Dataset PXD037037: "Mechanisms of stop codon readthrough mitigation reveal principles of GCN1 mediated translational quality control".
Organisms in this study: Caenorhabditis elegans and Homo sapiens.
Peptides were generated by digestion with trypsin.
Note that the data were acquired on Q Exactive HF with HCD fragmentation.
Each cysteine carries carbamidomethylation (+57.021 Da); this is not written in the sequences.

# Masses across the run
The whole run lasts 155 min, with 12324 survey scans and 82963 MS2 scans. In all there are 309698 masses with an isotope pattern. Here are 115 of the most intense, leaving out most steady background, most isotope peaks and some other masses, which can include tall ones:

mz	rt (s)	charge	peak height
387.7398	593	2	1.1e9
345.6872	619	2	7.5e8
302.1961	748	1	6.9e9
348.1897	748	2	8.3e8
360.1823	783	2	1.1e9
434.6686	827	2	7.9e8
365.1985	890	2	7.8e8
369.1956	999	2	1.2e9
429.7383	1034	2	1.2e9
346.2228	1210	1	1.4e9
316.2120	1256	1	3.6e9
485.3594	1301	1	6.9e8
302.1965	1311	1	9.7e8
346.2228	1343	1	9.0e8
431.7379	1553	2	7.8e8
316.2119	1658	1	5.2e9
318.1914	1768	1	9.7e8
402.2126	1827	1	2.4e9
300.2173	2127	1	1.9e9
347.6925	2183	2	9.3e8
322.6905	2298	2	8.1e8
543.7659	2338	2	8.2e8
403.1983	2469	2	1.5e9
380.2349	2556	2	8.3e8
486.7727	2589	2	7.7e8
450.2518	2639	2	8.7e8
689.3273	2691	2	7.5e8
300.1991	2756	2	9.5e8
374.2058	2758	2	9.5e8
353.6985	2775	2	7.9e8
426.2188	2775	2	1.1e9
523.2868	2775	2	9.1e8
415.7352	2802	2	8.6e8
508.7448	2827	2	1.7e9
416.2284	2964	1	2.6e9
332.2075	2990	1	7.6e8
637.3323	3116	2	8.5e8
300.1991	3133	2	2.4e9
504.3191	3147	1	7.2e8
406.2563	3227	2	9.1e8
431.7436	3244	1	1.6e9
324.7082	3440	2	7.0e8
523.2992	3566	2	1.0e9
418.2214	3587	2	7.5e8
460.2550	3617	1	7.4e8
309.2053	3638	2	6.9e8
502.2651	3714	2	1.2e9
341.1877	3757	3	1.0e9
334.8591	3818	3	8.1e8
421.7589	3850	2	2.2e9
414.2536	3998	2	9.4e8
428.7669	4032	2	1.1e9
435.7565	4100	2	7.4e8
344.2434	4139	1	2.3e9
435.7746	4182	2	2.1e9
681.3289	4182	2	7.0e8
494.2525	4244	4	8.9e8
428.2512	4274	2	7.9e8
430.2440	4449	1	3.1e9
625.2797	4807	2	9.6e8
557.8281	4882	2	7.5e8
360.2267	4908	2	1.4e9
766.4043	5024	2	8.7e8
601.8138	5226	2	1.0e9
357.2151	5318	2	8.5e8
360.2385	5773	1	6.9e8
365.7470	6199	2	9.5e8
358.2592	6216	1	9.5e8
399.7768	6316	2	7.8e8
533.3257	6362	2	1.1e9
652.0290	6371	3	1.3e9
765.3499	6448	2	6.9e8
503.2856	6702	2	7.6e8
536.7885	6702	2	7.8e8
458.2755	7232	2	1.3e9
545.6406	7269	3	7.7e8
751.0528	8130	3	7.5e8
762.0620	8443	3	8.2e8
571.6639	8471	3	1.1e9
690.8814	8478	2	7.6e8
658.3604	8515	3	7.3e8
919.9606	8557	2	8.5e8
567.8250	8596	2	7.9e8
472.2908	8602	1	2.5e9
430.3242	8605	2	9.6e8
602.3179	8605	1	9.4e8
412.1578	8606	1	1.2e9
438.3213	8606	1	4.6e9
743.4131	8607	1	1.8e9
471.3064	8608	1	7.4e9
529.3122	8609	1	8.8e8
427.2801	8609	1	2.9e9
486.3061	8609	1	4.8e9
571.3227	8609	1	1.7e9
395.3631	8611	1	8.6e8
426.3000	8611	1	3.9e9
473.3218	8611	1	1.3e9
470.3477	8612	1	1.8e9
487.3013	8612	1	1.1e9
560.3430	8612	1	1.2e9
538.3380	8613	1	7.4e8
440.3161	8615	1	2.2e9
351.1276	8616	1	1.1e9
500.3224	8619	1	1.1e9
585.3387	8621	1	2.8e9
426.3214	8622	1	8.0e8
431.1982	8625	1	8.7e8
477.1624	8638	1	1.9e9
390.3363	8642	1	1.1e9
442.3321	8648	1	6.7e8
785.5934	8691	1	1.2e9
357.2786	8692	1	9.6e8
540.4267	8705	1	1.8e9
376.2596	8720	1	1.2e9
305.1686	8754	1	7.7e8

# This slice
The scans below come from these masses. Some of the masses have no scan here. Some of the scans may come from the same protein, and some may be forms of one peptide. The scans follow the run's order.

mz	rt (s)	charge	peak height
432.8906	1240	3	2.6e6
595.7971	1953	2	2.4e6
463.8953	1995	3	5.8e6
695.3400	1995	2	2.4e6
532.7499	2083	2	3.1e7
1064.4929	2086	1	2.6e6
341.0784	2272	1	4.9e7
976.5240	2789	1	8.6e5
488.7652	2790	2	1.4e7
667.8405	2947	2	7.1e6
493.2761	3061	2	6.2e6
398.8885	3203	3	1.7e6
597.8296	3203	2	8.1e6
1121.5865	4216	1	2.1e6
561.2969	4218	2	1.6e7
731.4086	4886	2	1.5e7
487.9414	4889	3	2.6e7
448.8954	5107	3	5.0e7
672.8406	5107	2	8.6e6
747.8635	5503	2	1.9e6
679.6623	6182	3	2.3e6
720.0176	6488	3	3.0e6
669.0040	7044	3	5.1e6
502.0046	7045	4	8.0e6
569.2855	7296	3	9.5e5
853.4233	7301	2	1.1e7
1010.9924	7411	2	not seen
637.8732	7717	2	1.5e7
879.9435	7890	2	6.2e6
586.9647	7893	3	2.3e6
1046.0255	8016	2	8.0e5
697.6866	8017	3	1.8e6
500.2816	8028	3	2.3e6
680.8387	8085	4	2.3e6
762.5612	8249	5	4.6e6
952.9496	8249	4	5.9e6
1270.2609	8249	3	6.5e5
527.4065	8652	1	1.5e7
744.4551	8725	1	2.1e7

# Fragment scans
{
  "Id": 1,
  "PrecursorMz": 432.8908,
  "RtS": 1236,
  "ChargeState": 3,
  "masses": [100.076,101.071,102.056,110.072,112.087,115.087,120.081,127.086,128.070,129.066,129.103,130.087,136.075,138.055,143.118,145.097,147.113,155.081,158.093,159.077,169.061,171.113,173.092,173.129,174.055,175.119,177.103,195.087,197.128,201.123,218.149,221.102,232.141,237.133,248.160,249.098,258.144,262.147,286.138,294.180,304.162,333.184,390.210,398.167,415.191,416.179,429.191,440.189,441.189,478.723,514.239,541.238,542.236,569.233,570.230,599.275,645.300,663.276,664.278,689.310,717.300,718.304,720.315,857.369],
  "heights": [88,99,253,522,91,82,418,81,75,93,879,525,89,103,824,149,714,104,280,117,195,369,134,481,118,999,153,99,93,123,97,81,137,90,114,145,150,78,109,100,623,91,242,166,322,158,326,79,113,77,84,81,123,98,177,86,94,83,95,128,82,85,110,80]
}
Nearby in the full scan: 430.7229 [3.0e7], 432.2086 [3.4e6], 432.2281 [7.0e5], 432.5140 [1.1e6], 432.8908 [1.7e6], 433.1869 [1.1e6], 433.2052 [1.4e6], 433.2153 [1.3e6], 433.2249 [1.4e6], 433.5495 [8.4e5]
Proposed sequence: AVVAVHNDENTK
Match confidence: near certain
Peak annotations: 147.11 -> y1, 248.16 -> y2, 720.32 -> y6, 857.37 -> y7, 429.19 -> y7²⁺, 478.72 -> y8²⁺, 514.24 -> y9²⁺, 171.11 -> b2, 129.10 -> y1-H2O, 130.09 -> y1-NH3, 173.09 -> y3-NH3²⁺, 143.12 -> a2, 102.06 -> E immonium, 110.07 -> H immonium

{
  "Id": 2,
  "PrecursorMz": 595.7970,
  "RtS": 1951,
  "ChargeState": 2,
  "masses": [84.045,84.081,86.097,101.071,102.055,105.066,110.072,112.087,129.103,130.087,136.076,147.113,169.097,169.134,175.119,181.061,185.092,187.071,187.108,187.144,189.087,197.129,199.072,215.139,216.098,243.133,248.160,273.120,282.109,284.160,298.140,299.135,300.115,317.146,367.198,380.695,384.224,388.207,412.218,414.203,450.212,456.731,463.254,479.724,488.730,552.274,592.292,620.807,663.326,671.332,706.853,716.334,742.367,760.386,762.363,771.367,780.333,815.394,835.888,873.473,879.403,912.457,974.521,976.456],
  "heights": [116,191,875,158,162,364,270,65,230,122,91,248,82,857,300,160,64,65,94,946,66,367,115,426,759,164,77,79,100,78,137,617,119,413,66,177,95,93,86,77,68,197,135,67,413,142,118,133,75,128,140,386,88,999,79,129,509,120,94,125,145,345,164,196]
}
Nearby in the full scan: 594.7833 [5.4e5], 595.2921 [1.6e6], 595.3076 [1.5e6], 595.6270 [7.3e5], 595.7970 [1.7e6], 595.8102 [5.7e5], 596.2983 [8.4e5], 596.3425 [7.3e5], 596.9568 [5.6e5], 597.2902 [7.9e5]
Proposed sequence: TIPVSNEQM[+15.9949]R
Match confidence: near certain
Peak annotations: 175.12 -> y1, 450.21 -> y3, 780.33 -> y6, 879.40 -> y7, 976.46 -> y8, 488.73 -> y8²⁺, 215.14 -> b2, 716.33 -> y6-CH4SO, 912.46 -> y8-CH4SO, 456.73 -> y8-CH4SO²⁺, 479.72 -> y8-H2O²⁺, 197.13 -> b2-H2O, 187.14 -> a2, 284.16 -> int PVS, 84.05 -> E-H2O immonium, 86.10 -> L/I immonium, 101.07 -> Q immonium, 102.06 -> E immonium, 112.09 -> R-NH3 immonium
Apparently also in the isolation window: SQTLPAEGSATK (2+), giving 147.11 -> y1, 216.10 -> b2, 248.16 -> y2, 317.15 -> b3, 463.25 -> y5, 592.29 -> y6, 760.39 -> y8, 873.47 -> y9, 974.52 -> y10

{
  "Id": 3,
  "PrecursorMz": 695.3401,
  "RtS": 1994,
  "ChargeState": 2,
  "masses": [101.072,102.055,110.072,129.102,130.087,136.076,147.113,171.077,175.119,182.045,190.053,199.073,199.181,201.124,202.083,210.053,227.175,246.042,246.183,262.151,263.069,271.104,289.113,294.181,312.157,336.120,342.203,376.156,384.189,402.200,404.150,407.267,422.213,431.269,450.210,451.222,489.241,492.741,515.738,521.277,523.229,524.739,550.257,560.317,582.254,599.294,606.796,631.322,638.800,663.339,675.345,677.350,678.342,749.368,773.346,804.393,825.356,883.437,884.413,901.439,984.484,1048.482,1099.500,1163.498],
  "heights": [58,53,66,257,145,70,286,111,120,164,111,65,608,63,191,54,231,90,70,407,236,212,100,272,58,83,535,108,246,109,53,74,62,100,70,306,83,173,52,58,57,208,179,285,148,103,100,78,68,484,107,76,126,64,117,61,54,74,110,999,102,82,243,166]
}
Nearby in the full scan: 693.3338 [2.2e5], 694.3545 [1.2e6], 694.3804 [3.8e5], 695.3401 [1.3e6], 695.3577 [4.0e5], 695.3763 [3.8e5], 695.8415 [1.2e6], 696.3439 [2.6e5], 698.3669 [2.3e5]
Proposed sequence: LLDM[+15.9949]PEDERQK
Match confidence: near certain
Peak annotations: 147.11 -> y1, 431.27 -> y3, 560.32 -> y4, 675.35 -> y5, 804.39 -> y6, 901.44 -> y7, 451.22 -> y7²⁺, 1048.48 -> y8, 524.74 -> y8²⁺, 1163.50 -> y9, 582.25 -> y9²⁺, 638.80 -> y10²⁺, 227.18 -> b2, 342.20 -> b3, 489.24 -> b4, 129.10 -> y1-H2O, 130.09 -> y1-NH3, 883.44 -> y7-H2O, 884.41 -> y7-NH3, 492.74 -> y8-CH4SO²⁺, 515.74 -> y8-H2O²⁺, 1099.50 -> y9-CH4SO, 550.26 -> y9-CH4SO²⁺, 606.80 -> y10-CH4SO²⁺, 199.18 -> a2, 663.34 -> precursor-CH4SO²⁺, 263.07 -> int DM[+15.9949], 376.16 -> int LDM[+15.9949], 101.07 -> Q immonium, 102.06 -> E immonium

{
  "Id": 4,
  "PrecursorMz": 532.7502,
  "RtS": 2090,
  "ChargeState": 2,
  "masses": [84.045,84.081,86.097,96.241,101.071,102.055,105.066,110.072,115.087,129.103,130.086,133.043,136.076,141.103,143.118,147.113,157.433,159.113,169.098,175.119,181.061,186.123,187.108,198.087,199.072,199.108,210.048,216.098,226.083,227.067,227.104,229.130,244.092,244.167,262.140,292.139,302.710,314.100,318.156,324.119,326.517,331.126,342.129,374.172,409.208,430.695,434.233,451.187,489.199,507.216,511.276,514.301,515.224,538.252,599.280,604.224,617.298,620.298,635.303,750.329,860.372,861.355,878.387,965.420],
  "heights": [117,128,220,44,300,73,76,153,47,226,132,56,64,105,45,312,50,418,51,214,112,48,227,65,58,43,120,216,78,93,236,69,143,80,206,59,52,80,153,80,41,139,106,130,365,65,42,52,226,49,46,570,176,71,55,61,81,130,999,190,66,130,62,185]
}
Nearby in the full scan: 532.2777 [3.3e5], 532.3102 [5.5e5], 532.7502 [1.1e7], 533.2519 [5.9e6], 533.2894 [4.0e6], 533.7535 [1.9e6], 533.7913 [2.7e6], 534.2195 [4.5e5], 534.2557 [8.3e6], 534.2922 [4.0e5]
Proposed sequence: VSQDPEFDK
Match confidence: near certain
Peak annotations: 147.11 -> y1, 262.14 -> y2, 409.21 -> y3, 538.25 -> y4, 635.30 -> y5, 318.16 -> y5²⁺, 750.33 -> y6, 878.39 -> y7, 965.42 -> y8, 187.11 -> b2, 129.10 -> y1-H2O, 130.09 -> y1-NH3, 617.30 -> y5-H2O, 860.37 -> y7-H2O, 861.36 -> y7-NH3, 430.70 -> y7-H2O²⁺, 169.10 -> b2-H2O, 159.11 -> a2, 198.09 -> int SQ-H2O, 199.11 -> int PE-CO, 216.10 -> int SQ, 227.10 -> int PE, 244.09 -> int QD, 324.12 -> int DPE-H2O, 331.13 -> int SQD, 342.13 -> int DPE, 374.17 -> int PEF, 489.20 -> int DPEF, 84.05 -> E-H2O immonium, 84.08 -> K-NH3 immonium, 101.07 -> Q immonium, 102.06 -> E immonium

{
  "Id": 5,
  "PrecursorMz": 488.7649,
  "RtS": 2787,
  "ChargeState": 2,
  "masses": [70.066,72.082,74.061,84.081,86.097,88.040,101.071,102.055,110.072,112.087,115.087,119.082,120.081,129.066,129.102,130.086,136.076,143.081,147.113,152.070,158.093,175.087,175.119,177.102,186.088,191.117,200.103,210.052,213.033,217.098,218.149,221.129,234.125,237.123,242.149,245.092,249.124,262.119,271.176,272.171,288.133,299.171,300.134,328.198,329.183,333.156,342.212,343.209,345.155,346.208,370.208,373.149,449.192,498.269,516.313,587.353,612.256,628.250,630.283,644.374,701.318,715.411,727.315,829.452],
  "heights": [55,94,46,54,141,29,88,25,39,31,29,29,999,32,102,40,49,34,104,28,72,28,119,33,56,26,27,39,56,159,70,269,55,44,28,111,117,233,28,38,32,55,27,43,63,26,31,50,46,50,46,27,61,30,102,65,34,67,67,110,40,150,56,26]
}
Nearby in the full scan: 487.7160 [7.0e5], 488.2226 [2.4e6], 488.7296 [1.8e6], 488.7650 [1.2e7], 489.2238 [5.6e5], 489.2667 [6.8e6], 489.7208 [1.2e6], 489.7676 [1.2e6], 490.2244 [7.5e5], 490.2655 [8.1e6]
Proposed sequence: FNAGAGLQAK
Match confidence: near certain
Peak annotations: 147.11 -> y1, 218.15 -> y2, 346.21 -> y3, 516.31 -> y5, 587.35 -> y6, 644.37 -> y7, 715.41 -> y8, 829.45 -> y9, 262.12 -> b2, 333.16 -> b3, 129.10 -> y1-H2O, 130.09 -> y1-NH3, 328.20 -> y3-H2O, 329.18 -> y3-NH3, 245.09 -> b2-NH3, 373.15 -> b4-NH3, 234.13 -> a2, 129.07 -> int AG, 158.09 -> int NA-CO, 186.09 -> int NA, 200.10 -> int QA, 242.15 -> int LQ, 299.17 -> int GLQ, 370.21 -> int AGLQ, 84.08 -> K-NH3 immonium, 86.10 -> L/I immonium, 101.07 -> Q immonium, 120.08 -> F immonium

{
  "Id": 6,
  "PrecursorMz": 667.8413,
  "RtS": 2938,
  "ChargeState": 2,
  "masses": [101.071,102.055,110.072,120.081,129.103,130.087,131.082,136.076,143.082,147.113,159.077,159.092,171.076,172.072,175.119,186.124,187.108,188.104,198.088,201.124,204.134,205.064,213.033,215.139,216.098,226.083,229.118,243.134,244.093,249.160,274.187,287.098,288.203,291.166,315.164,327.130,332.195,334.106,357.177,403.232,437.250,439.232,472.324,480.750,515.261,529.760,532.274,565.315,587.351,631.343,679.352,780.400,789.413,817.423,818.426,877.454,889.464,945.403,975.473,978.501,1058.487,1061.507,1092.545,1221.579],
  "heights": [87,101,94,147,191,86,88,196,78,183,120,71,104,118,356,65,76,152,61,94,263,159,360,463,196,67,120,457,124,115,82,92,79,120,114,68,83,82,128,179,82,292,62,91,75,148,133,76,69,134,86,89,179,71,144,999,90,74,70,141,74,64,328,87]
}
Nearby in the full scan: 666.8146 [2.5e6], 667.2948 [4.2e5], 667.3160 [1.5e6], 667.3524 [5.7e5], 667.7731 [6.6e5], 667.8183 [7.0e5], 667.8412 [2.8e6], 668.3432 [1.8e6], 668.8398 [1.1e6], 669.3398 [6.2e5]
Proposed sequence: IENTPTNQYVR
Match confidence: near certain
Peak annotations: 175.12 -> y1, 274.19 -> y2, 437.25 -> y3, 565.32 -> y4, 679.35 -> y5, 780.40 -> y6, 877.45 -> y7, 439.23 -> y7²⁺, 978.50 -> y8, 1092.55 -> y9, 1221.58 -> y10, 243.13 -> b2, 357.18 -> b3, 480.75 -> y8-H2O²⁺, 215.14 -> a2, 188.10 -> int NT-CO, 198.09 -> int NT-H2O, 216.10 -> int NT, 226.08 -> int EN-H2O, 244.09 -> int EN, 101.07 -> Q immonium, 102.06 -> E immonium, 136.08 -> Y immonium
Apparently also in the isolation window: ASNGDAWVEAQGK (2+), giving 147.11 -> y1, 159.08 -> b2, 204.13 -> y2, 332.20 -> y3, 403.23 -> y4, 532.27 -> y5, 631.34 -> y6, 817.42 -> y7

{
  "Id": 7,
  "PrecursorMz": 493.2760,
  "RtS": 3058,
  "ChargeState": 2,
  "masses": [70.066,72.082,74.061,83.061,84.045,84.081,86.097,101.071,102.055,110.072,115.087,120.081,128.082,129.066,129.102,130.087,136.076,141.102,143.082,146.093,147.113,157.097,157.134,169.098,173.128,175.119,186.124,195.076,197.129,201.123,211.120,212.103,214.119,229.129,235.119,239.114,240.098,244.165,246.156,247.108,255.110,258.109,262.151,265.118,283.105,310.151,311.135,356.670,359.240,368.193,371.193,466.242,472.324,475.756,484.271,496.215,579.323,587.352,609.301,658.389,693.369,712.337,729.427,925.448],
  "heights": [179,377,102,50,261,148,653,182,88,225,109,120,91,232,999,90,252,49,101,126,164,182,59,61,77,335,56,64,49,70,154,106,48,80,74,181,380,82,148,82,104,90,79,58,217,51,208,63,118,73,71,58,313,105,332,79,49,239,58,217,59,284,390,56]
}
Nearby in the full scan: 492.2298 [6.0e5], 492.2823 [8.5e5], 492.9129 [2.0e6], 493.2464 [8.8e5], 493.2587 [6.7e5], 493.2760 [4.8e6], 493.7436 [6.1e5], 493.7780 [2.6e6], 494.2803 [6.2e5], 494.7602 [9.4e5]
Proposed sequence: QQAADLIAR
Match confidence: near certain
Peak annotations: 175.12 -> y1, 246.16 -> y2, 359.24 -> y3, 472.32 -> y4, 587.35 -> y5, 658.39 -> y6, 729.43 -> y7, 239.11 -> b2-H2O, 240.10 -> b2-NH3, 310.15 -> b3-H2O, 311.14 -> b3-NH3, 496.22 -> b5-H2O, 609.30 -> b6-H2O, 101.07 -> a1, 229.13 -> a2, 484.27 -> precursor-H2O²⁺, 258.11 -> int AAD, 371.19 -> int AADL, 84.05 -> Q-NH3 immonium, 86.10 -> L/I immonium

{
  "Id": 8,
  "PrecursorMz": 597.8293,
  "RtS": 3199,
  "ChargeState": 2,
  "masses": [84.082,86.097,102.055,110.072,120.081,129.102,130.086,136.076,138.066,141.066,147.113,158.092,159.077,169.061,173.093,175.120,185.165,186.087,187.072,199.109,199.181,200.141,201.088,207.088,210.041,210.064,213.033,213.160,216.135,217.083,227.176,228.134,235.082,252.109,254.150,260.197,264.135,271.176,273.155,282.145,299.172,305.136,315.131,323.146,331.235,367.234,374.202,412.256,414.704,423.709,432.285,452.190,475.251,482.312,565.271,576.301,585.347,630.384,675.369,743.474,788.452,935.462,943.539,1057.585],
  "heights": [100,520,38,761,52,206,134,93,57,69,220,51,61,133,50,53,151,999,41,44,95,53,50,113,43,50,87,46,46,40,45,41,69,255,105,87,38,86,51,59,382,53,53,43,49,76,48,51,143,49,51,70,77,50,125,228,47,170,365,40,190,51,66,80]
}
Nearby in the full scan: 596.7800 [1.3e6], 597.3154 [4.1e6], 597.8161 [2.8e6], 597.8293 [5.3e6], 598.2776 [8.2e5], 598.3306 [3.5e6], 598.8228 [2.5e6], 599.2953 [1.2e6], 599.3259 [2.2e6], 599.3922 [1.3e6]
Proposed sequence: HNAELPTTALK
Match confidence: near certain
Peak annotations: 147.11 -> y1, 260.20 -> y2, 331.24 -> y3, 432.29 -> y4, 630.38 -> y6, 743.47 -> y7, 943.54 -> y9, 1057.59 -> y10, 252.11 -> b2, 323.15 -> b3, 452.19 -> b4, 565.27 -> b5, 935.46 -> b9, 129.10 -> y1-H2O, 130.09 -> y1-NH3, 235.08 -> b2-NH3, 305.14 -> b3-H2O, 423.71 -> b8-H2O²⁺, 315.13 -> int NAE, 84.08 -> K-NH3 immonium, 86.10 -> L/I immonium, 102.06 -> E immonium, 110.07 -> H immonium

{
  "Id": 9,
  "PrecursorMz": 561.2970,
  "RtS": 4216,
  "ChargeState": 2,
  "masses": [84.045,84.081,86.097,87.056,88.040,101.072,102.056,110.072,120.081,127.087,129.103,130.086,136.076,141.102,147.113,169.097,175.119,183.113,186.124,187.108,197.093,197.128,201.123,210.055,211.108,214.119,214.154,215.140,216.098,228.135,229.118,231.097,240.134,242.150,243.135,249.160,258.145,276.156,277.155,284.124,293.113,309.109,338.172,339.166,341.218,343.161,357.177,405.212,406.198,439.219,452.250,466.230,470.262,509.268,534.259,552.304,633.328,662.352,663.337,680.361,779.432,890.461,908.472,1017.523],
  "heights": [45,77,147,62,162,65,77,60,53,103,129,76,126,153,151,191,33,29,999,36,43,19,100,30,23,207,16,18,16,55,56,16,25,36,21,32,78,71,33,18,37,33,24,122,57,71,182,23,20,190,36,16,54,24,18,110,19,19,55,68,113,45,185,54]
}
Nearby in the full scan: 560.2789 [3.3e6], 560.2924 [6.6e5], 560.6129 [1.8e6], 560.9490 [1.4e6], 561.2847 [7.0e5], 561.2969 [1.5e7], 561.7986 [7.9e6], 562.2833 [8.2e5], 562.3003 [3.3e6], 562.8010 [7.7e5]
Proposed sequence: NVEVQLYEK
Match confidence: near certain
Peak annotations: 147.11 -> y1, 276.16 -> y2, 439.22 -> y3, 552.30 -> y4, 680.36 -> y5, 779.43 -> y6, 908.47 -> y7, 214.12 -> b2, 343.16 -> b3, 129.10 -> y1-H2O, 130.09 -> y1-NH3, 258.15 -> y2-H2O, 662.35 -> y5-H2O, 663.34 -> y5-NH3, 890.46 -> y7-H2O, 197.09 -> b2-NH3, 87.06 -> a1, 186.12 -> a2, 201.12 -> int VE-CO, 211.11 -> int VE-H2O, 214.15 -> int QL-CO, 228.14 -> int VQ, 229.12 -> int VE, 242.15 -> int QL, 249.16 -> int LY-CO, 277.16 -> int LY, 293.11 -> int YE, 339.17 -> int EVQ-H2O, 341.22 -> int VQL, 357.18 -> int EVQ, 405.21 -> int QLY, 406.20 -> int LYE, 470.26 -> int EVQL, 534.26 -> int QLYE, 84.05 -> E-H2O immonium, 84.08 -> K-NH3 immonium, 86.10 -> L/I immonium, 101.07 -> Q immonium, 102.06 -> E immonium, 136.08 -> Y immonium

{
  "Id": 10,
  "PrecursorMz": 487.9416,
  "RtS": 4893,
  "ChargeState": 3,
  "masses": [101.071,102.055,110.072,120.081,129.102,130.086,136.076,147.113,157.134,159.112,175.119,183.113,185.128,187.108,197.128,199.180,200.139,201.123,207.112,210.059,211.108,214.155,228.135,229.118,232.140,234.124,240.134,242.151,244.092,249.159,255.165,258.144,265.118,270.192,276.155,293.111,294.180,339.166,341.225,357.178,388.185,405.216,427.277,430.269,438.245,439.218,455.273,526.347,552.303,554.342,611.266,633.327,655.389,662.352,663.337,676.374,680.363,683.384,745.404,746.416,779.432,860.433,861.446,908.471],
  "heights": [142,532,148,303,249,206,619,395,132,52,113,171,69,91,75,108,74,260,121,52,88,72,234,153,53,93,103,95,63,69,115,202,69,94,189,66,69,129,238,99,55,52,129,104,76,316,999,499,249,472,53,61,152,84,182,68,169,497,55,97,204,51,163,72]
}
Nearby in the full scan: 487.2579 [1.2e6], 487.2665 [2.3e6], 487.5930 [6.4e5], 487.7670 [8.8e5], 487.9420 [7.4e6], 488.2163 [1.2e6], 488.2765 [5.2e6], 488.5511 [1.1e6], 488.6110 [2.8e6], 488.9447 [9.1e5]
Compared with scan 9, the neutral mass is about 340.22 Da heavier. Recurring here: that scan's y1, y2, y3, y4, y5, y6 and y7. Moved by the same mass: that scan's b2 to 554.34 (b5 here), b3 to 683.38 (b6 here).
Proposed sequence: RLANVEVQLYEK
Match confidence: near certain
Peak annotations: 147.11 -> y1, 276.16 -> y2, 439.22 -> y3, 552.30 -> y4, 680.36 -> y5, 779.43 -> y6, 908.47 -> y7, 270.19 -> b2, 455.27 -> b4, 554.34 -> b5, 683.38 -> b6, 129.10 -> y1-H2O, 130.09 -> y1-NH3, 258.14 -> y2-H2O, 211.11 -> y3-H2O²⁺, 662.35 -> y5-H2O, 663.34 -> y5-NH3, 438.25 -> b4-NH3, 427.28 -> a4, 526.35 -> a5, 655.39 -> a6, 157.13 -> int LA-CO, 185.13 -> int LA, 200.14 -> int VQ-CO, 201.12 -> int VE-CO, 214.16 -> int QL-CO, 228.14 -> int VQ, 229.12 -> int VE, 242.15 -> int QL, 265.12 -> int YE-CO, 293.11 -> int YE, 339.17 -> int EVQ-H2O, 357.18 -> int EVQ, 405.22 -> int QLY, 101.07 -> Q immonium, 102.06 -> E immonium, 136.08 -> Y immonium

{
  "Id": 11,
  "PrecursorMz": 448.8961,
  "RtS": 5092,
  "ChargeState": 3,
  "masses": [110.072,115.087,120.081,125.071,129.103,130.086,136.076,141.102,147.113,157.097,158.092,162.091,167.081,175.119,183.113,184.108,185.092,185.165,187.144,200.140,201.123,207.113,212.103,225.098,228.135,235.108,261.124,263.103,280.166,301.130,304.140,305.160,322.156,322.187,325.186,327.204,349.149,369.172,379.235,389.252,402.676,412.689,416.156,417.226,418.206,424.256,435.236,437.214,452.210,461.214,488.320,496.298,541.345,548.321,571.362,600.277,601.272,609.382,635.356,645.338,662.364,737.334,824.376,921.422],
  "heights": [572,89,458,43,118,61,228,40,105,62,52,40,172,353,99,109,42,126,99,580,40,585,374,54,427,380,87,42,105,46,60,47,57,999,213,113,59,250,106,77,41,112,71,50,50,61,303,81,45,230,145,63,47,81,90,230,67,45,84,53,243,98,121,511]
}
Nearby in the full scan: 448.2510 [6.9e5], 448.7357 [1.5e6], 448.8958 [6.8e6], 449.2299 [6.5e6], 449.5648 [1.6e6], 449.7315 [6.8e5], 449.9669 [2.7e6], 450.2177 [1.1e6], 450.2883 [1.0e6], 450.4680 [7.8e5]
Proposed sequence: PNLVPSHYDFR
Match confidence: near certain
Peak annotations: 175.12 -> y1, 322.19 -> y2, 437.21 -> y3, 600.28 -> y4, 737.33 -> y5, 369.17 -> y5²⁺, 824.38 -> y6, 412.69 -> y6²⁺, 921.42 -> y7, 461.21 -> y7²⁺, 212.10 -> b2, 325.19 -> b3, 424.26 -> b4, 158.09 -> y1-NH3, 305.16 -> y2-NH3, 452.21 -> y7-H2O²⁺, 184.11 -> a2, 157.10 -> int PS-CO, 167.08 -> int PS-H2O, 185.09 -> int PS, 200.14 -> int NL-CO, 225.10 -> int SH, 228.14 -> int NL, 235.11 -> int DF-CO, 263.10 -> int DF, 301.13 -> int HY, 327.20 -> int NLV, 416.16 -> int HYD, 110.07 -> H immonium, 120.08 -> F immonium, 136.08 -> Y immonium

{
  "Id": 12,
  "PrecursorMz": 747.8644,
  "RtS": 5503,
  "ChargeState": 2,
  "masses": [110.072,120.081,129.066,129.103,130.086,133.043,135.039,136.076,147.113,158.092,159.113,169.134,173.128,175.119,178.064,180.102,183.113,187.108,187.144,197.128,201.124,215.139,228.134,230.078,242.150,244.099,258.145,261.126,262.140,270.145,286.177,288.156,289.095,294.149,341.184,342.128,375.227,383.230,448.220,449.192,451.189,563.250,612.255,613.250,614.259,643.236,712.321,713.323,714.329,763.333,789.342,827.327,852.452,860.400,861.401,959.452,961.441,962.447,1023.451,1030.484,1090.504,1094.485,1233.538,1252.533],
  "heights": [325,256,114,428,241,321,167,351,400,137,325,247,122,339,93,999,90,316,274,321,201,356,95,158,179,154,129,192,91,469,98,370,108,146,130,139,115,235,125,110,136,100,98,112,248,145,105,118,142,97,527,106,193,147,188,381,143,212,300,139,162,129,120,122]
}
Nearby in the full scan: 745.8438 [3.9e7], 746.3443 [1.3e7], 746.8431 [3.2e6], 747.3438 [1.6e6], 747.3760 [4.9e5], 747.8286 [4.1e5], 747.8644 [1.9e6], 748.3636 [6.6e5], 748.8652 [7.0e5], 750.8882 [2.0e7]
Proposed sequence: SVTIAPVMTADDM[+15.9949]K
Match confidence: very likely
Next best: SVTIAPVM[+15.9949]TADDMK, long shot
Too few site-determining ions to place the modification firmly.
Peak annotations (top candidate): 147.11 -> y1, 294.15 -> y2, 827.33 -> y7, 1023.45 -> y9, 1094.49 -> y10, 187.11 -> b2, 288.16 -> b3, 129.10 -> y1-H2O, 130.09 -> y1-NH3, 763.33 -> y7-CH4SO, 959.45 -> y9-CH4SO, 1030.48 -> y10-CH4SO, 270.15 -> b3-H2O, 383.23 -> b4-H2O, 159.11 -> a2, 286.18 -> int TIA

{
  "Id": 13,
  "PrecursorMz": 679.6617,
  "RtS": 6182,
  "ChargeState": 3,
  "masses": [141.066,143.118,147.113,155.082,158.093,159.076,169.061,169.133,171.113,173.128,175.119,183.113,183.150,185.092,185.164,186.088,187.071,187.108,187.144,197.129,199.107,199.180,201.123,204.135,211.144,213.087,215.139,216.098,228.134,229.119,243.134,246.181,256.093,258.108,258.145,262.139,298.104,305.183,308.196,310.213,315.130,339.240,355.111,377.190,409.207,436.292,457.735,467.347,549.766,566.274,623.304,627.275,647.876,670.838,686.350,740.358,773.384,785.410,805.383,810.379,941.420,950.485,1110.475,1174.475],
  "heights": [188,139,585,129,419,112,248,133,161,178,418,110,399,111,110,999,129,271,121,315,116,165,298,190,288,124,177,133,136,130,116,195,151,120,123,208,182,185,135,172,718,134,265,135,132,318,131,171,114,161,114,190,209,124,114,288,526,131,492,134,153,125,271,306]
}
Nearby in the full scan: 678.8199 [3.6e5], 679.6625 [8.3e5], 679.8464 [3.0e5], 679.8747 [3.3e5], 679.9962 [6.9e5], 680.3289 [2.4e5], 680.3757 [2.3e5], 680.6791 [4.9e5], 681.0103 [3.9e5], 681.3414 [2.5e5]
Proposed sequence: NAELPPLKPDDM[+15.9949]QYFDK
Match confidence: very likely
Peak annotations: 147.11 -> y1, 262.14 -> y2, 409.21 -> y3, 1174.48 -> y9, 805.38 -> y13²⁺, 186.09 -> b2, 315.13 -> b3, 1110.48 -> y9-CH4SO, 773.38 -> y13-CH4SO²⁺, 169.06 -> b2-NH3, 298.10 -> b3-NH3, 158.09 -> a2, 308.20 -> int LPP, 339.24 -> int PLK, 436.29 -> int PPLK

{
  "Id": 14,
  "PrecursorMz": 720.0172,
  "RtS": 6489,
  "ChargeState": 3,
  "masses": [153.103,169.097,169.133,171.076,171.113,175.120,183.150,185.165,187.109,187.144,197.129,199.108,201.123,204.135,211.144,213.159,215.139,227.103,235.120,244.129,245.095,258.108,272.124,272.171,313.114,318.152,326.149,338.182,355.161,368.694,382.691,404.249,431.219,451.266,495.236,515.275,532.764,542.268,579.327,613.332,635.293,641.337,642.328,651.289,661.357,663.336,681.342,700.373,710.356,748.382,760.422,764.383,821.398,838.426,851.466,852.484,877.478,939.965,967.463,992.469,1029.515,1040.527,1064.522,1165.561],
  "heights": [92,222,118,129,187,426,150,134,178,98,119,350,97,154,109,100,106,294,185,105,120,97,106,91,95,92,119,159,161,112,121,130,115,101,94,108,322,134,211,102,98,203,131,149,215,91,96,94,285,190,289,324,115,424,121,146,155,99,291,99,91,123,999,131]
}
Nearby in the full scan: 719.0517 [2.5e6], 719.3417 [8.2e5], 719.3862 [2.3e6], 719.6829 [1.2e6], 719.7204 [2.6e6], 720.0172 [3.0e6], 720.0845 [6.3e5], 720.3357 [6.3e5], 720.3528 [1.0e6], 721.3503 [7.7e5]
Proposed sequence: TPAPHM[+15.9949]IPMTPEQMQIYR via the M+1 peak
Match confidence: very likely
Peak annotations: 175.12 -> y1, 338.18 -> y2, 451.27 -> y3, 579.33 -> y4, 710.36 -> y5, 838.43 -> y6, 967.46 -> y7, 1064.52 -> y8, 532.76 -> y8²⁺, 1165.56 -> y9, 199.11 -> b2, 651.29 -> b6, 326.15 -> b6²⁺, 764.38 -> b7, 382.69 -> b7²⁺, 431.22 -> b8²⁺, 992.47 -> b9, 821.40 -> y6-NH3, 700.37 -> b7-CH4SO, 1029.52 -> b10-CH4SO, 171.11 -> a2, 169.10 -> int PA, 183.15 -> int IP-CO, 211.14 -> int IP, 227.10 -> int PE, 235.12 -> int PH, 258.11 -> int EQ, 355.16 -> int PEQ, 495.24 -> int PHM[+15.9949]I

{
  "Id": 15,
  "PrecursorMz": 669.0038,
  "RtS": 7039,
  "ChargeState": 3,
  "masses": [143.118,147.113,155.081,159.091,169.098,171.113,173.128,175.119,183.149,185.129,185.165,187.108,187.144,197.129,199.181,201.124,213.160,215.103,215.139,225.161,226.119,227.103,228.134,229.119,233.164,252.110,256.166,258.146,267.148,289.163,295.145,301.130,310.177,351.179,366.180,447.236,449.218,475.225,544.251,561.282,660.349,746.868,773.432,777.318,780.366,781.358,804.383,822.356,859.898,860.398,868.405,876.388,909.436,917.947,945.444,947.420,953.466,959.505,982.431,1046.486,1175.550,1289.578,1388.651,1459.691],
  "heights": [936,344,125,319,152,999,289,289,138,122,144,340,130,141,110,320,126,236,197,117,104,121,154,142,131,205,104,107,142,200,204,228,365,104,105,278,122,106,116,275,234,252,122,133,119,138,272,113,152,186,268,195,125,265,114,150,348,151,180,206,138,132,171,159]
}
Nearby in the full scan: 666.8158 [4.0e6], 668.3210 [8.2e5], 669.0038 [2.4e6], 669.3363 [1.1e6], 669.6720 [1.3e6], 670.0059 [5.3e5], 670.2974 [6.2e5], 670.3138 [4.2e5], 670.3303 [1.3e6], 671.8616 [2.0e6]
Proposed sequence: VAVQDDRFDWLVNHYK
Match confidence: near certain
Peak annotations: 147.11 -> y1, 310.18 -> y2, 447.24 -> y3, 561.28 -> y4, 660.35 -> y5, 773.43 -> y6, 959.51 -> y7, 746.87 -> y11²⁺, 804.38 -> y12²⁺, 868.41 -> y13²⁺, 917.95 -> y14²⁺, 953.47 -> y15²⁺, 171.11 -> b2, 1046.49 -> b9, 544.25 -> y4-NH3, 859.90 -> y13-NH3²⁺, 909.44 -> y14-NH3²⁺, 143.12 -> a2, 185.17 -> int LV-CO, 213.16 -> int LV, 228.13 -> int VQ, 252.11 -> int NH, 301.13 -> int HY, 351.18 -> int VNH, 159.09 -> W immonium, 860.40 -> y13-NH3²⁺ isotope

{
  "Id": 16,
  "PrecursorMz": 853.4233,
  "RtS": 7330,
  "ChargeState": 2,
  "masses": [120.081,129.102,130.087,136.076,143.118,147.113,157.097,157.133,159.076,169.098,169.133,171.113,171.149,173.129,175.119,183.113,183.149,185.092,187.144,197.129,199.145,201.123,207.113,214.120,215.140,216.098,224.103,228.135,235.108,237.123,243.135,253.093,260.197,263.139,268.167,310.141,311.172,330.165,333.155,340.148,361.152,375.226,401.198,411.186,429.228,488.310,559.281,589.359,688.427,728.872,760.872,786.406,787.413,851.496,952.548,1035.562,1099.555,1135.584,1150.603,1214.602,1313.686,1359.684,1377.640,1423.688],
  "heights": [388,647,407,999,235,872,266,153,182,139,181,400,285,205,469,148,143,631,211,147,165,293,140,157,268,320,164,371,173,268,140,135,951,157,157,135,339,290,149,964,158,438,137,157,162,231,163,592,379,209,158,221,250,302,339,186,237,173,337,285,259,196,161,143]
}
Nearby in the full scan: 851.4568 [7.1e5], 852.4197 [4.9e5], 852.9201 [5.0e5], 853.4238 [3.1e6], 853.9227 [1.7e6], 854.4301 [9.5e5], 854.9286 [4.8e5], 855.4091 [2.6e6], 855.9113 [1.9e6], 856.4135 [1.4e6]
Proposed sequence: IGGTYDM[+15.9949]TYVTLDIK
Match confidence: near certain
Peak annotations: 147.11 -> y1, 260.20 -> y2, 375.23 -> y3, 488.31 -> y4, 589.36 -> y5, 688.43 -> y6, 851.50 -> y7, 952.55 -> y8, 1214.60 -> y10, 171.11 -> b2, 228.14 -> b3, 129.10 -> y1-H2O, 130.09 -> y1-NH3, 1150.60 -> y10-CH4SO, 311.17 -> b4-H2O, 143.12 -> a2, 159.08 -> int GT, 173.13 -> int VT-CO, 183.11 -> int VT-H2O, 187.14 -> int TL-CO, 197.13 -> int TL-H2O, 201.12 -> int VT, 215.14 -> int TL, 216.10 -> int GGT, 263.14 -> int YV, 330.17 -> int TLD, 136.08 -> Y immonium

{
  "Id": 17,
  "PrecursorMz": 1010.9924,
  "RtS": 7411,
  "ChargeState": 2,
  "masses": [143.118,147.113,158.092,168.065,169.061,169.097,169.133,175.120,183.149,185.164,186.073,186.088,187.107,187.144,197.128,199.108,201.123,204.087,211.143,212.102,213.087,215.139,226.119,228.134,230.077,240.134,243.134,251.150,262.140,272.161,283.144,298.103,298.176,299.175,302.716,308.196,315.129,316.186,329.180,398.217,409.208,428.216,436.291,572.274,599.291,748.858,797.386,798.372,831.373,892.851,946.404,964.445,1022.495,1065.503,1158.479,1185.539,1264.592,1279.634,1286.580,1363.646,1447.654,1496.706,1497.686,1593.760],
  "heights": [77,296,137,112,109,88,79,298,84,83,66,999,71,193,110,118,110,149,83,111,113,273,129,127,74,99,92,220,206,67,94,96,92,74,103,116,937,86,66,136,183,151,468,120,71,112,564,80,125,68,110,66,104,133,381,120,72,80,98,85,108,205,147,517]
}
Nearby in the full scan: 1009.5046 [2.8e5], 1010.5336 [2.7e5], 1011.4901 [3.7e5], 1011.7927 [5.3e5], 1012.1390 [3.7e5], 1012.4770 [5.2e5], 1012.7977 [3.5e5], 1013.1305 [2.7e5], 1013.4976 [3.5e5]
Against scan 13, the neutral mass is about 15.99 Da lighter. Recurring here: that scan's b2, b3, y1, y2 and y3. Shifted by that mass, divided by the ion's charge: that scan's y9 to 1158.48, y13²⁺ to 797.39.
Proposed sequence: NAELPPLKPDDMQYFDK
Match confidence: near certain
Peak annotations: 147.11 -> y1, 262.14 -> y2, 409.21 -> y3, 572.27 -> y4, 831.37 -> y6, 946.40 -> y7, 1158.48 -> y9, 1286.58 -> y10, 1496.71 -> y12, 748.86 -> y12²⁺, 1593.76 -> y13, 797.39 -> y13²⁺, 186.09 -> b2, 315.13 -> b3, 428.22 -> b4, 169.06 -> b2-NH3, 298.10 -> b3-NH3, 798.37 -> b14-NH3²⁺, 158.09 -> a2, 183.15 -> int LP-CO, 211.14 -> int LP, 213.09 -> int PD, 215.14 -> int EL-CO, 243.13 -> int EL, 308.20 -> int LPP, 436.29 -> int PPLK

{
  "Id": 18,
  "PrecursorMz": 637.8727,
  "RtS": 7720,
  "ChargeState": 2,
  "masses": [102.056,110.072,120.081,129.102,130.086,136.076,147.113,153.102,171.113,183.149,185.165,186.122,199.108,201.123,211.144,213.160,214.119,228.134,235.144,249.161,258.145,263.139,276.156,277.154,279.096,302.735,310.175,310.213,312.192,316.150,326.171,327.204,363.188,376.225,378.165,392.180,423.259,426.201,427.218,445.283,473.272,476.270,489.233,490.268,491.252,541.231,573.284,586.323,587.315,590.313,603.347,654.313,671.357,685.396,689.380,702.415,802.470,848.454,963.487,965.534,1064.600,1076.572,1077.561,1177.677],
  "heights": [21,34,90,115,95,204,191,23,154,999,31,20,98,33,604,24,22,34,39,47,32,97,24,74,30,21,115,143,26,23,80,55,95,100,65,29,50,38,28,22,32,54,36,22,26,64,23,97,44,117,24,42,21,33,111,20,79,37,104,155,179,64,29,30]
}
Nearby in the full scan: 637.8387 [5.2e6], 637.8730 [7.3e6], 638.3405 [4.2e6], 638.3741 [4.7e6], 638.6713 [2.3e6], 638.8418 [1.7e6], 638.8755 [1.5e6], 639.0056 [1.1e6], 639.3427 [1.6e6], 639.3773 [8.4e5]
Proposed sequence: PIVYLVNLSEK
Match confidence: near certain
Peak annotations: 147.11 -> y1, 276.16 -> y2, 363.19 -> y3, 476.27 -> y4, 590.31 -> y5, 689.38 -> y6, 802.47 -> y7, 965.53 -> y8, 1064.60 -> y9, 1177.68 -> y10, 211.14 -> b2, 310.21 -> b3, 473.27 -> b4, 129.10 -> y1-H2O, 130.09 -> y1-NH3, 258.15 -> y2-H2O, 573.28 -> y5-NH3, 183.15 -> a2, 445.28 -> a4, 185.17 -> int IV-CO, 186.12 -> int VN-CO, 201.12 -> int LS, 213.16 -> int IV, 214.12 -> int VN, 228.13 -> int NL, 235.14 -> int VY-CO, 249.16 -> int YL-CO, 263.14 -> int VY, 277.15 -> int YL, 327.20 -> int LVN, 376.23 -> int IVY, 490.27 -> int YLVN, 102.06 -> E immonium, 136.08 -> Y immonium

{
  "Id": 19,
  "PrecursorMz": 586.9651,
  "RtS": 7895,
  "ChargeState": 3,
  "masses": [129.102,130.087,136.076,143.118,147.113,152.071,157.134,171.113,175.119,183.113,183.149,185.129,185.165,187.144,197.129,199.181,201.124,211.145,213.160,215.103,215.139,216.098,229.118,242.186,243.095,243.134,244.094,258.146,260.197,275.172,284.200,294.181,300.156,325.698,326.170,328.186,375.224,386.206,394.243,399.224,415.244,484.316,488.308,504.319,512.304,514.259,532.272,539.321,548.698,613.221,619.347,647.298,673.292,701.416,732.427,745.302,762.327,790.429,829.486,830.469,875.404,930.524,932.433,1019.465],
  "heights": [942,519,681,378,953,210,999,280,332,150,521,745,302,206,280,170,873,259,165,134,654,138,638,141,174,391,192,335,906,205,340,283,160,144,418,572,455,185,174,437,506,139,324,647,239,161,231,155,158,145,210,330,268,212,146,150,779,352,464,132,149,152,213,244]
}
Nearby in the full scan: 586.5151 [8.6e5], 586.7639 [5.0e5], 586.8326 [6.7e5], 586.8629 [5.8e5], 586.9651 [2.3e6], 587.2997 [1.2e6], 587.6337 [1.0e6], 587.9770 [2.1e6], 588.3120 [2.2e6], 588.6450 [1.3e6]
Proposed sequence: ALVDIVESGLDDEQQK
Match confidence: near certain
Peak annotations: 147.11 -> y1, 275.17 -> y2, 532.27 -> y4, 647.30 -> y5, 762.33 -> y6, 875.40 -> y7, 932.43 -> y8, 1019.47 -> y9, 185.13 -> b2, 284.20 -> b3, 399.22 -> b4, 512.30 -> b5, 129.10 -> y1-H2O, 130.09 -> y1-NH3, 258.15 -> y2-NH3, 386.21 -> y3-NH3, 514.26 -> y4-H2O, 745.30 -> y6-NH3, 157.13 -> a2, 484.32 -> a5, 328.19 -> int LVD

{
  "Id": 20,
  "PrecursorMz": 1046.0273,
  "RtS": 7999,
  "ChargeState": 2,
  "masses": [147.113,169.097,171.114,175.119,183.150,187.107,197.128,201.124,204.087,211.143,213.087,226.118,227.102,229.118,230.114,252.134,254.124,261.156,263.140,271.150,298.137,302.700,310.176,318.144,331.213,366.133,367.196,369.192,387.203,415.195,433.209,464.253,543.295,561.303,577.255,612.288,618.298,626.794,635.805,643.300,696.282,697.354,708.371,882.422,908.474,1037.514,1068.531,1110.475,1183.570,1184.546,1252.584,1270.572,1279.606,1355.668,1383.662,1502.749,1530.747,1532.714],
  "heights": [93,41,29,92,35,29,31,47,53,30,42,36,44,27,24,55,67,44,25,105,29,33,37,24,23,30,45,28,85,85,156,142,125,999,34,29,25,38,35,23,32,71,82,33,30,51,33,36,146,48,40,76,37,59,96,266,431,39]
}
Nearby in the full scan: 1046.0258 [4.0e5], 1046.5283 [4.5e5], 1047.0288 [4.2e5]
Proposed sequence: NRPLTDEELDSLFPPGYK
Match confidence: near certain
Peak annotations: 147.11 -> y1, 310.18 -> y2, 367.20 -> y3, 464.25 -> y4, 561.30 -> y5, 708.37 -> y6, 908.47 -> y8, 271.15 -> b2, 697.35 -> b6, 1068.53 -> b9, 1183.57 -> b10, 1270.57 -> b11, 635.81 -> b11²⁺, 1383.66 -> b12, 1530.75 -> b13, 254.12 -> b2-NH3, 1252.58 -> b11-H2O, 626.79 -> b11-H2O²⁺, 882.42 -> b16-H2O²⁺, 1502.75 -> a13, 1037.51 -> precursor-NH3²⁺, 183.15 -> int PL-CO, 201.12 -> int SL, 211.14 -> int PL, 229.12 -> int LD, 252.13 -> int PPG, 318.14 -> int PGY, 415.20 -> int PPGY

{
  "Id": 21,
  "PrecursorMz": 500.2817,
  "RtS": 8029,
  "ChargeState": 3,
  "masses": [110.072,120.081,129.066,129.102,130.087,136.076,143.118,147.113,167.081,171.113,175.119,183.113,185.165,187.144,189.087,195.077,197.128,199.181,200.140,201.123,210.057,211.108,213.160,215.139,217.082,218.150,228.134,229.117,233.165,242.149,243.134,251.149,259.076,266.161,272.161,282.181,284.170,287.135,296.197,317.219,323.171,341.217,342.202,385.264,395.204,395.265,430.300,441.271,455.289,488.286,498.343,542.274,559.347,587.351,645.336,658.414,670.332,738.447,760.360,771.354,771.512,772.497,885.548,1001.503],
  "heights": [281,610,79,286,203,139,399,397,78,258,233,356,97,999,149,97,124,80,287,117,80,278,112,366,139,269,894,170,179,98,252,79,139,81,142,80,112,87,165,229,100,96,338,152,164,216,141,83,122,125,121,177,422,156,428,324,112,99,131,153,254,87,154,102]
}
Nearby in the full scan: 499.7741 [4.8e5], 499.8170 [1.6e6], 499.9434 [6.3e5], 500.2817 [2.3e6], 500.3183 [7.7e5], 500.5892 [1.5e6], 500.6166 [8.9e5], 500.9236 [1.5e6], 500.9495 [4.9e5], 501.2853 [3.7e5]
Proposed sequence: TLGILGAIDPYTHK
Match confidence: near certain
Peak annotations: 147.11 -> y1, 284.17 -> y2, 645.34 -> y5, 323.17 -> y5²⁺, 760.36 -> y6, 1001.50 -> y9, 215.14 -> b2, 272.16 -> b3, 129.10 -> y1-H2O, 130.09 -> y1-NH3, 266.16 -> y2-H2O, 197.13 -> b2-H2O, 187.14 -> a2, 242.15 -> int LGA, 341.22 -> int GILG, 110.07 -> H immonium, 136.08 -> Y immonium

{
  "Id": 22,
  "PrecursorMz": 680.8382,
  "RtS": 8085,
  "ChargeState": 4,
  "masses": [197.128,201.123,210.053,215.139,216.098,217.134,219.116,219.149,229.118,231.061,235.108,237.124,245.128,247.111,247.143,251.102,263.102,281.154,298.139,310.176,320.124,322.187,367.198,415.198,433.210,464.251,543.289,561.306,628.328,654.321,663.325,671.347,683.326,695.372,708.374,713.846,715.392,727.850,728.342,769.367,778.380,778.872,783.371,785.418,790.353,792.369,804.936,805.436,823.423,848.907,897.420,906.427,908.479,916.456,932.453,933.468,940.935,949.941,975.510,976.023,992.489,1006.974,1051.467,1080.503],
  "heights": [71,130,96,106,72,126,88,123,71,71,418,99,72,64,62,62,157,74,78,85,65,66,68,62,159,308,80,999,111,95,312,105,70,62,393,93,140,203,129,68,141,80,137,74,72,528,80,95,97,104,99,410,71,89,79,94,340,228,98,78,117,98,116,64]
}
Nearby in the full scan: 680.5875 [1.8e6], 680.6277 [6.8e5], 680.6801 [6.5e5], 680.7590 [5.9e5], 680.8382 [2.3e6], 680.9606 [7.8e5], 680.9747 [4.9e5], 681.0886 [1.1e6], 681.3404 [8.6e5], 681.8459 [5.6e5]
Proposed sequence: EIDDRNRPLTDEELDSLFPPGYK via the M+1 peak
Match confidence: near certain
Peak annotations: 310.18 -> y2, 367.20 -> y3, 464.25 -> y4, 561.31 -> y5, 281.15 -> y5²⁺, 708.37 -> y6, 908.48 -> y8, 663.33 -> b11²⁺, 727.85 -> b12²⁺, 792.37 -> b13²⁺, 848.91 -> b14²⁺, 906.43 -> b15²⁺, 949.94 -> b16²⁺, 654.32 -> b11-H2O²⁺, 783.37 -> b13-H2O²⁺, 897.42 -> b15-H2O²⁺, 940.94 -> b16-H2O²⁺, 215.14 -> a2, 201.12 -> int SL, 217.13 -> int FP-CO, 229.12 -> int ID, 231.06 -> int DD, 245.13 -> int FP, 415.20 -> int PPGY

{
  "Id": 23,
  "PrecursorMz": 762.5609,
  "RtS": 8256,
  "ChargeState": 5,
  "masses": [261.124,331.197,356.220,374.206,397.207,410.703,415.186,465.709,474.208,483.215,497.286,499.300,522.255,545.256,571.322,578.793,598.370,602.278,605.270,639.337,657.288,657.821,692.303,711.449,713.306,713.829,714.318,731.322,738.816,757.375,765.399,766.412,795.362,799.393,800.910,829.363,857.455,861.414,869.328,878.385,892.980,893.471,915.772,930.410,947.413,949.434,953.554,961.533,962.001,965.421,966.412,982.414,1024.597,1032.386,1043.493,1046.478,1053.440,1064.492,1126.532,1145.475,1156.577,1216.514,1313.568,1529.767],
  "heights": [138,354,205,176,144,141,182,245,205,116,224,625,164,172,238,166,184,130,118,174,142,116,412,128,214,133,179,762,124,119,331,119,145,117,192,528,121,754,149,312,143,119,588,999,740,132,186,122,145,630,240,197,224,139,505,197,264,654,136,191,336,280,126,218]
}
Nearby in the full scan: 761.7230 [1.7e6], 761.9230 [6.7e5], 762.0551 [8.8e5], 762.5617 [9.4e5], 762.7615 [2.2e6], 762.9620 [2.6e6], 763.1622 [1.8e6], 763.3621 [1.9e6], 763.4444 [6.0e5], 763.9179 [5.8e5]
Proposed sequence: KTDAEGEFSVYGEEDETHAIAPYLLITHSCNPSK
Match confidence: near certain
Peak annotations: 331.20 -> y3, 605.27 -> y5, 692.30 -> y6, 829.36 -> y7, 415.19 -> y7²⁺, 930.41 -> y8, 465.71 -> y8²⁺, 1043.49 -> y9, 522.26 -> y9²⁺, 1156.58 -> y10, 578.79 -> y10²⁺, 1529.77 -> y13, 765.40 -> y13²⁺, 800.91 -> y14²⁺, 857.46 -> y15²⁺, 892.98 -> y16²⁺, 799.39 -> y21³⁺, 861.41 -> y23³⁺, 915.77 -> y24³⁺, 545.26 -> b5, 602.28 -> b6, 731.32 -> b7, 878.39 -> b8, 965.42 -> b9, 483.22 -> b9²⁺, 1064.49 -> b10, 713.31 -> b7-H2O, 947.41 -> b9-H2O, 474.21 -> b9-H2O²⁺, 1046.48 -> b10-H2O, 261.12 -> int PY, 374.21 -> int PYL

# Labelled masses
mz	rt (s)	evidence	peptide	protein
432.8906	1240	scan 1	AVVAVHNDENTK	let-363
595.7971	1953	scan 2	TIPVSNEQM[+15.9949]R	mrg-1
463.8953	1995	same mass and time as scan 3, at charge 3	LLDM[+15.9949]PEDERQK	ola-1
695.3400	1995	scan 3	LLDM[+15.9949]PEDERQK	ola-1
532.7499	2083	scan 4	VSQDPEFDK	ndub-10
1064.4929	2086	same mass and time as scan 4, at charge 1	VSQDPEFDK	ndub-10
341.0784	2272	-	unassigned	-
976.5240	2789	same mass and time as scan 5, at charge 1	FNAGAGLQAK	ola-1
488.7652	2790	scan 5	FNAGAGLQAK	ola-1
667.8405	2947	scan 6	IENTPTNQYVR	sftb-1
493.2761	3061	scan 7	QQAADLIAR	sftb-1
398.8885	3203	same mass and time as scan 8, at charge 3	HNAELPTTALK	mrg-1
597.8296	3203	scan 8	HNAELPTTALK	mrg-1
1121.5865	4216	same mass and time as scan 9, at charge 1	NVEVQLYEK	ttr-16
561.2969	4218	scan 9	NVEVQLYEK	ttr-16
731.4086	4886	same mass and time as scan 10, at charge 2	RLANVEVQLYEK	ttr-16
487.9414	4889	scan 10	RLANVEVQLYEK	ttr-16
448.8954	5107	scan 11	PNLVPSHYDFR	cox-5b
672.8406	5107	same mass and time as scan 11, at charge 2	PNLVPSHYDFR	cox-5b
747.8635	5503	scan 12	SVTIAPVMTADDM[+15.9949]K (site uncertain)	mrg-1
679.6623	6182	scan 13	NAELPPLKPDDM[+15.9949]QYFDK	sftb-1
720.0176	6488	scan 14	TPAPHM[+15.9949]IPMTPEQMQIYR via the M+1 peak	sftb-1
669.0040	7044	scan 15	VAVQDDRFDWLVNHYK	ola-1
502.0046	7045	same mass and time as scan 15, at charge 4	VAVQDDRFDWLVNHYK	ola-1
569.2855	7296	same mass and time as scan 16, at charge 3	IGGTYDM[+15.9949]TYVTLDIK	ttr-16
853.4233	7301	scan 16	IGGTYDM[+15.9949]TYVTLDIK	ttr-16
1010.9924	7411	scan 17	NAELPPLKPDDMQYFDK	sftb-1
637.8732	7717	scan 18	PIVYLVNLSEK	ola-1
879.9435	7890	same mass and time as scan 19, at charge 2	ALVDIVESGLDDEQQK	sftb-1
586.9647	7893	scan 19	ALVDIVESGLDDEQQK	sftb-1
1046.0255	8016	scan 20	NRPLTDEELDSLFPPGYK	sftb-1
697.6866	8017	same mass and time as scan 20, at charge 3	NRPLTDEELDSLFPPGYK	sftb-1
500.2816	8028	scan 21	TLGILGAIDPYTHK	let-363
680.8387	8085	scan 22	EIDDRNRPLTDEELDSLFPPGYK via the M+1 peak	sftb-1
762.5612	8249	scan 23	KTDAEGEFSVYGEEDETHAIAPYLLITHSCNPSK	ttr-16
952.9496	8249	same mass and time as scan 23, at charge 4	KTDAEGEFSVYGEEDETHAIAPYLLITHSCNPSK	ttr-16
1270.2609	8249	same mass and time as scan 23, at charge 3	KTDAEGEFSVYGEEDETHAIAPYLLITHSCNPSK	ttr-16
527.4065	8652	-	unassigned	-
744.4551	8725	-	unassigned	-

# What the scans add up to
- Scans 1 and 21: 2 peptides of Target of rapamycin homolog (let-363, Q95Q95). These scans cover residues 887-900 and 1650-1661 of its 2697 residues.
- Scans 2, 8 and 12: 3 peptides of Mortality factor related protein 1 (mrg-1, A7DTF0). These scans cover residues 75-85, 114-127 and 169-178 of its 337 residues.
- Scans 3, 5, 15 and 18: 4 peptides of Obg-like ATPase 1 (ola-1, P91917). These scans cover residues 63-78, 221-231, 268-278 and 384-393 of its 395 residues.
- Scans 6, 7, 13, 14, 17, 19, 20 and 22: 7 peptides of Splicing factor 3B subunit 1 domain-containing protein (sftb-1, G5EEQ8). These scans cover residues 377-394, 398-420, 479-495, 703-718, 967-975 and 1305-1315 of its 1322 residues.
- Scans 9, 10, 16 and 23: 4 peptides of Transthyretin-like protein 16 (ttr-16, P55955). These scans cover residues 36-47, 60-93 and 109-123 of its 132 residues.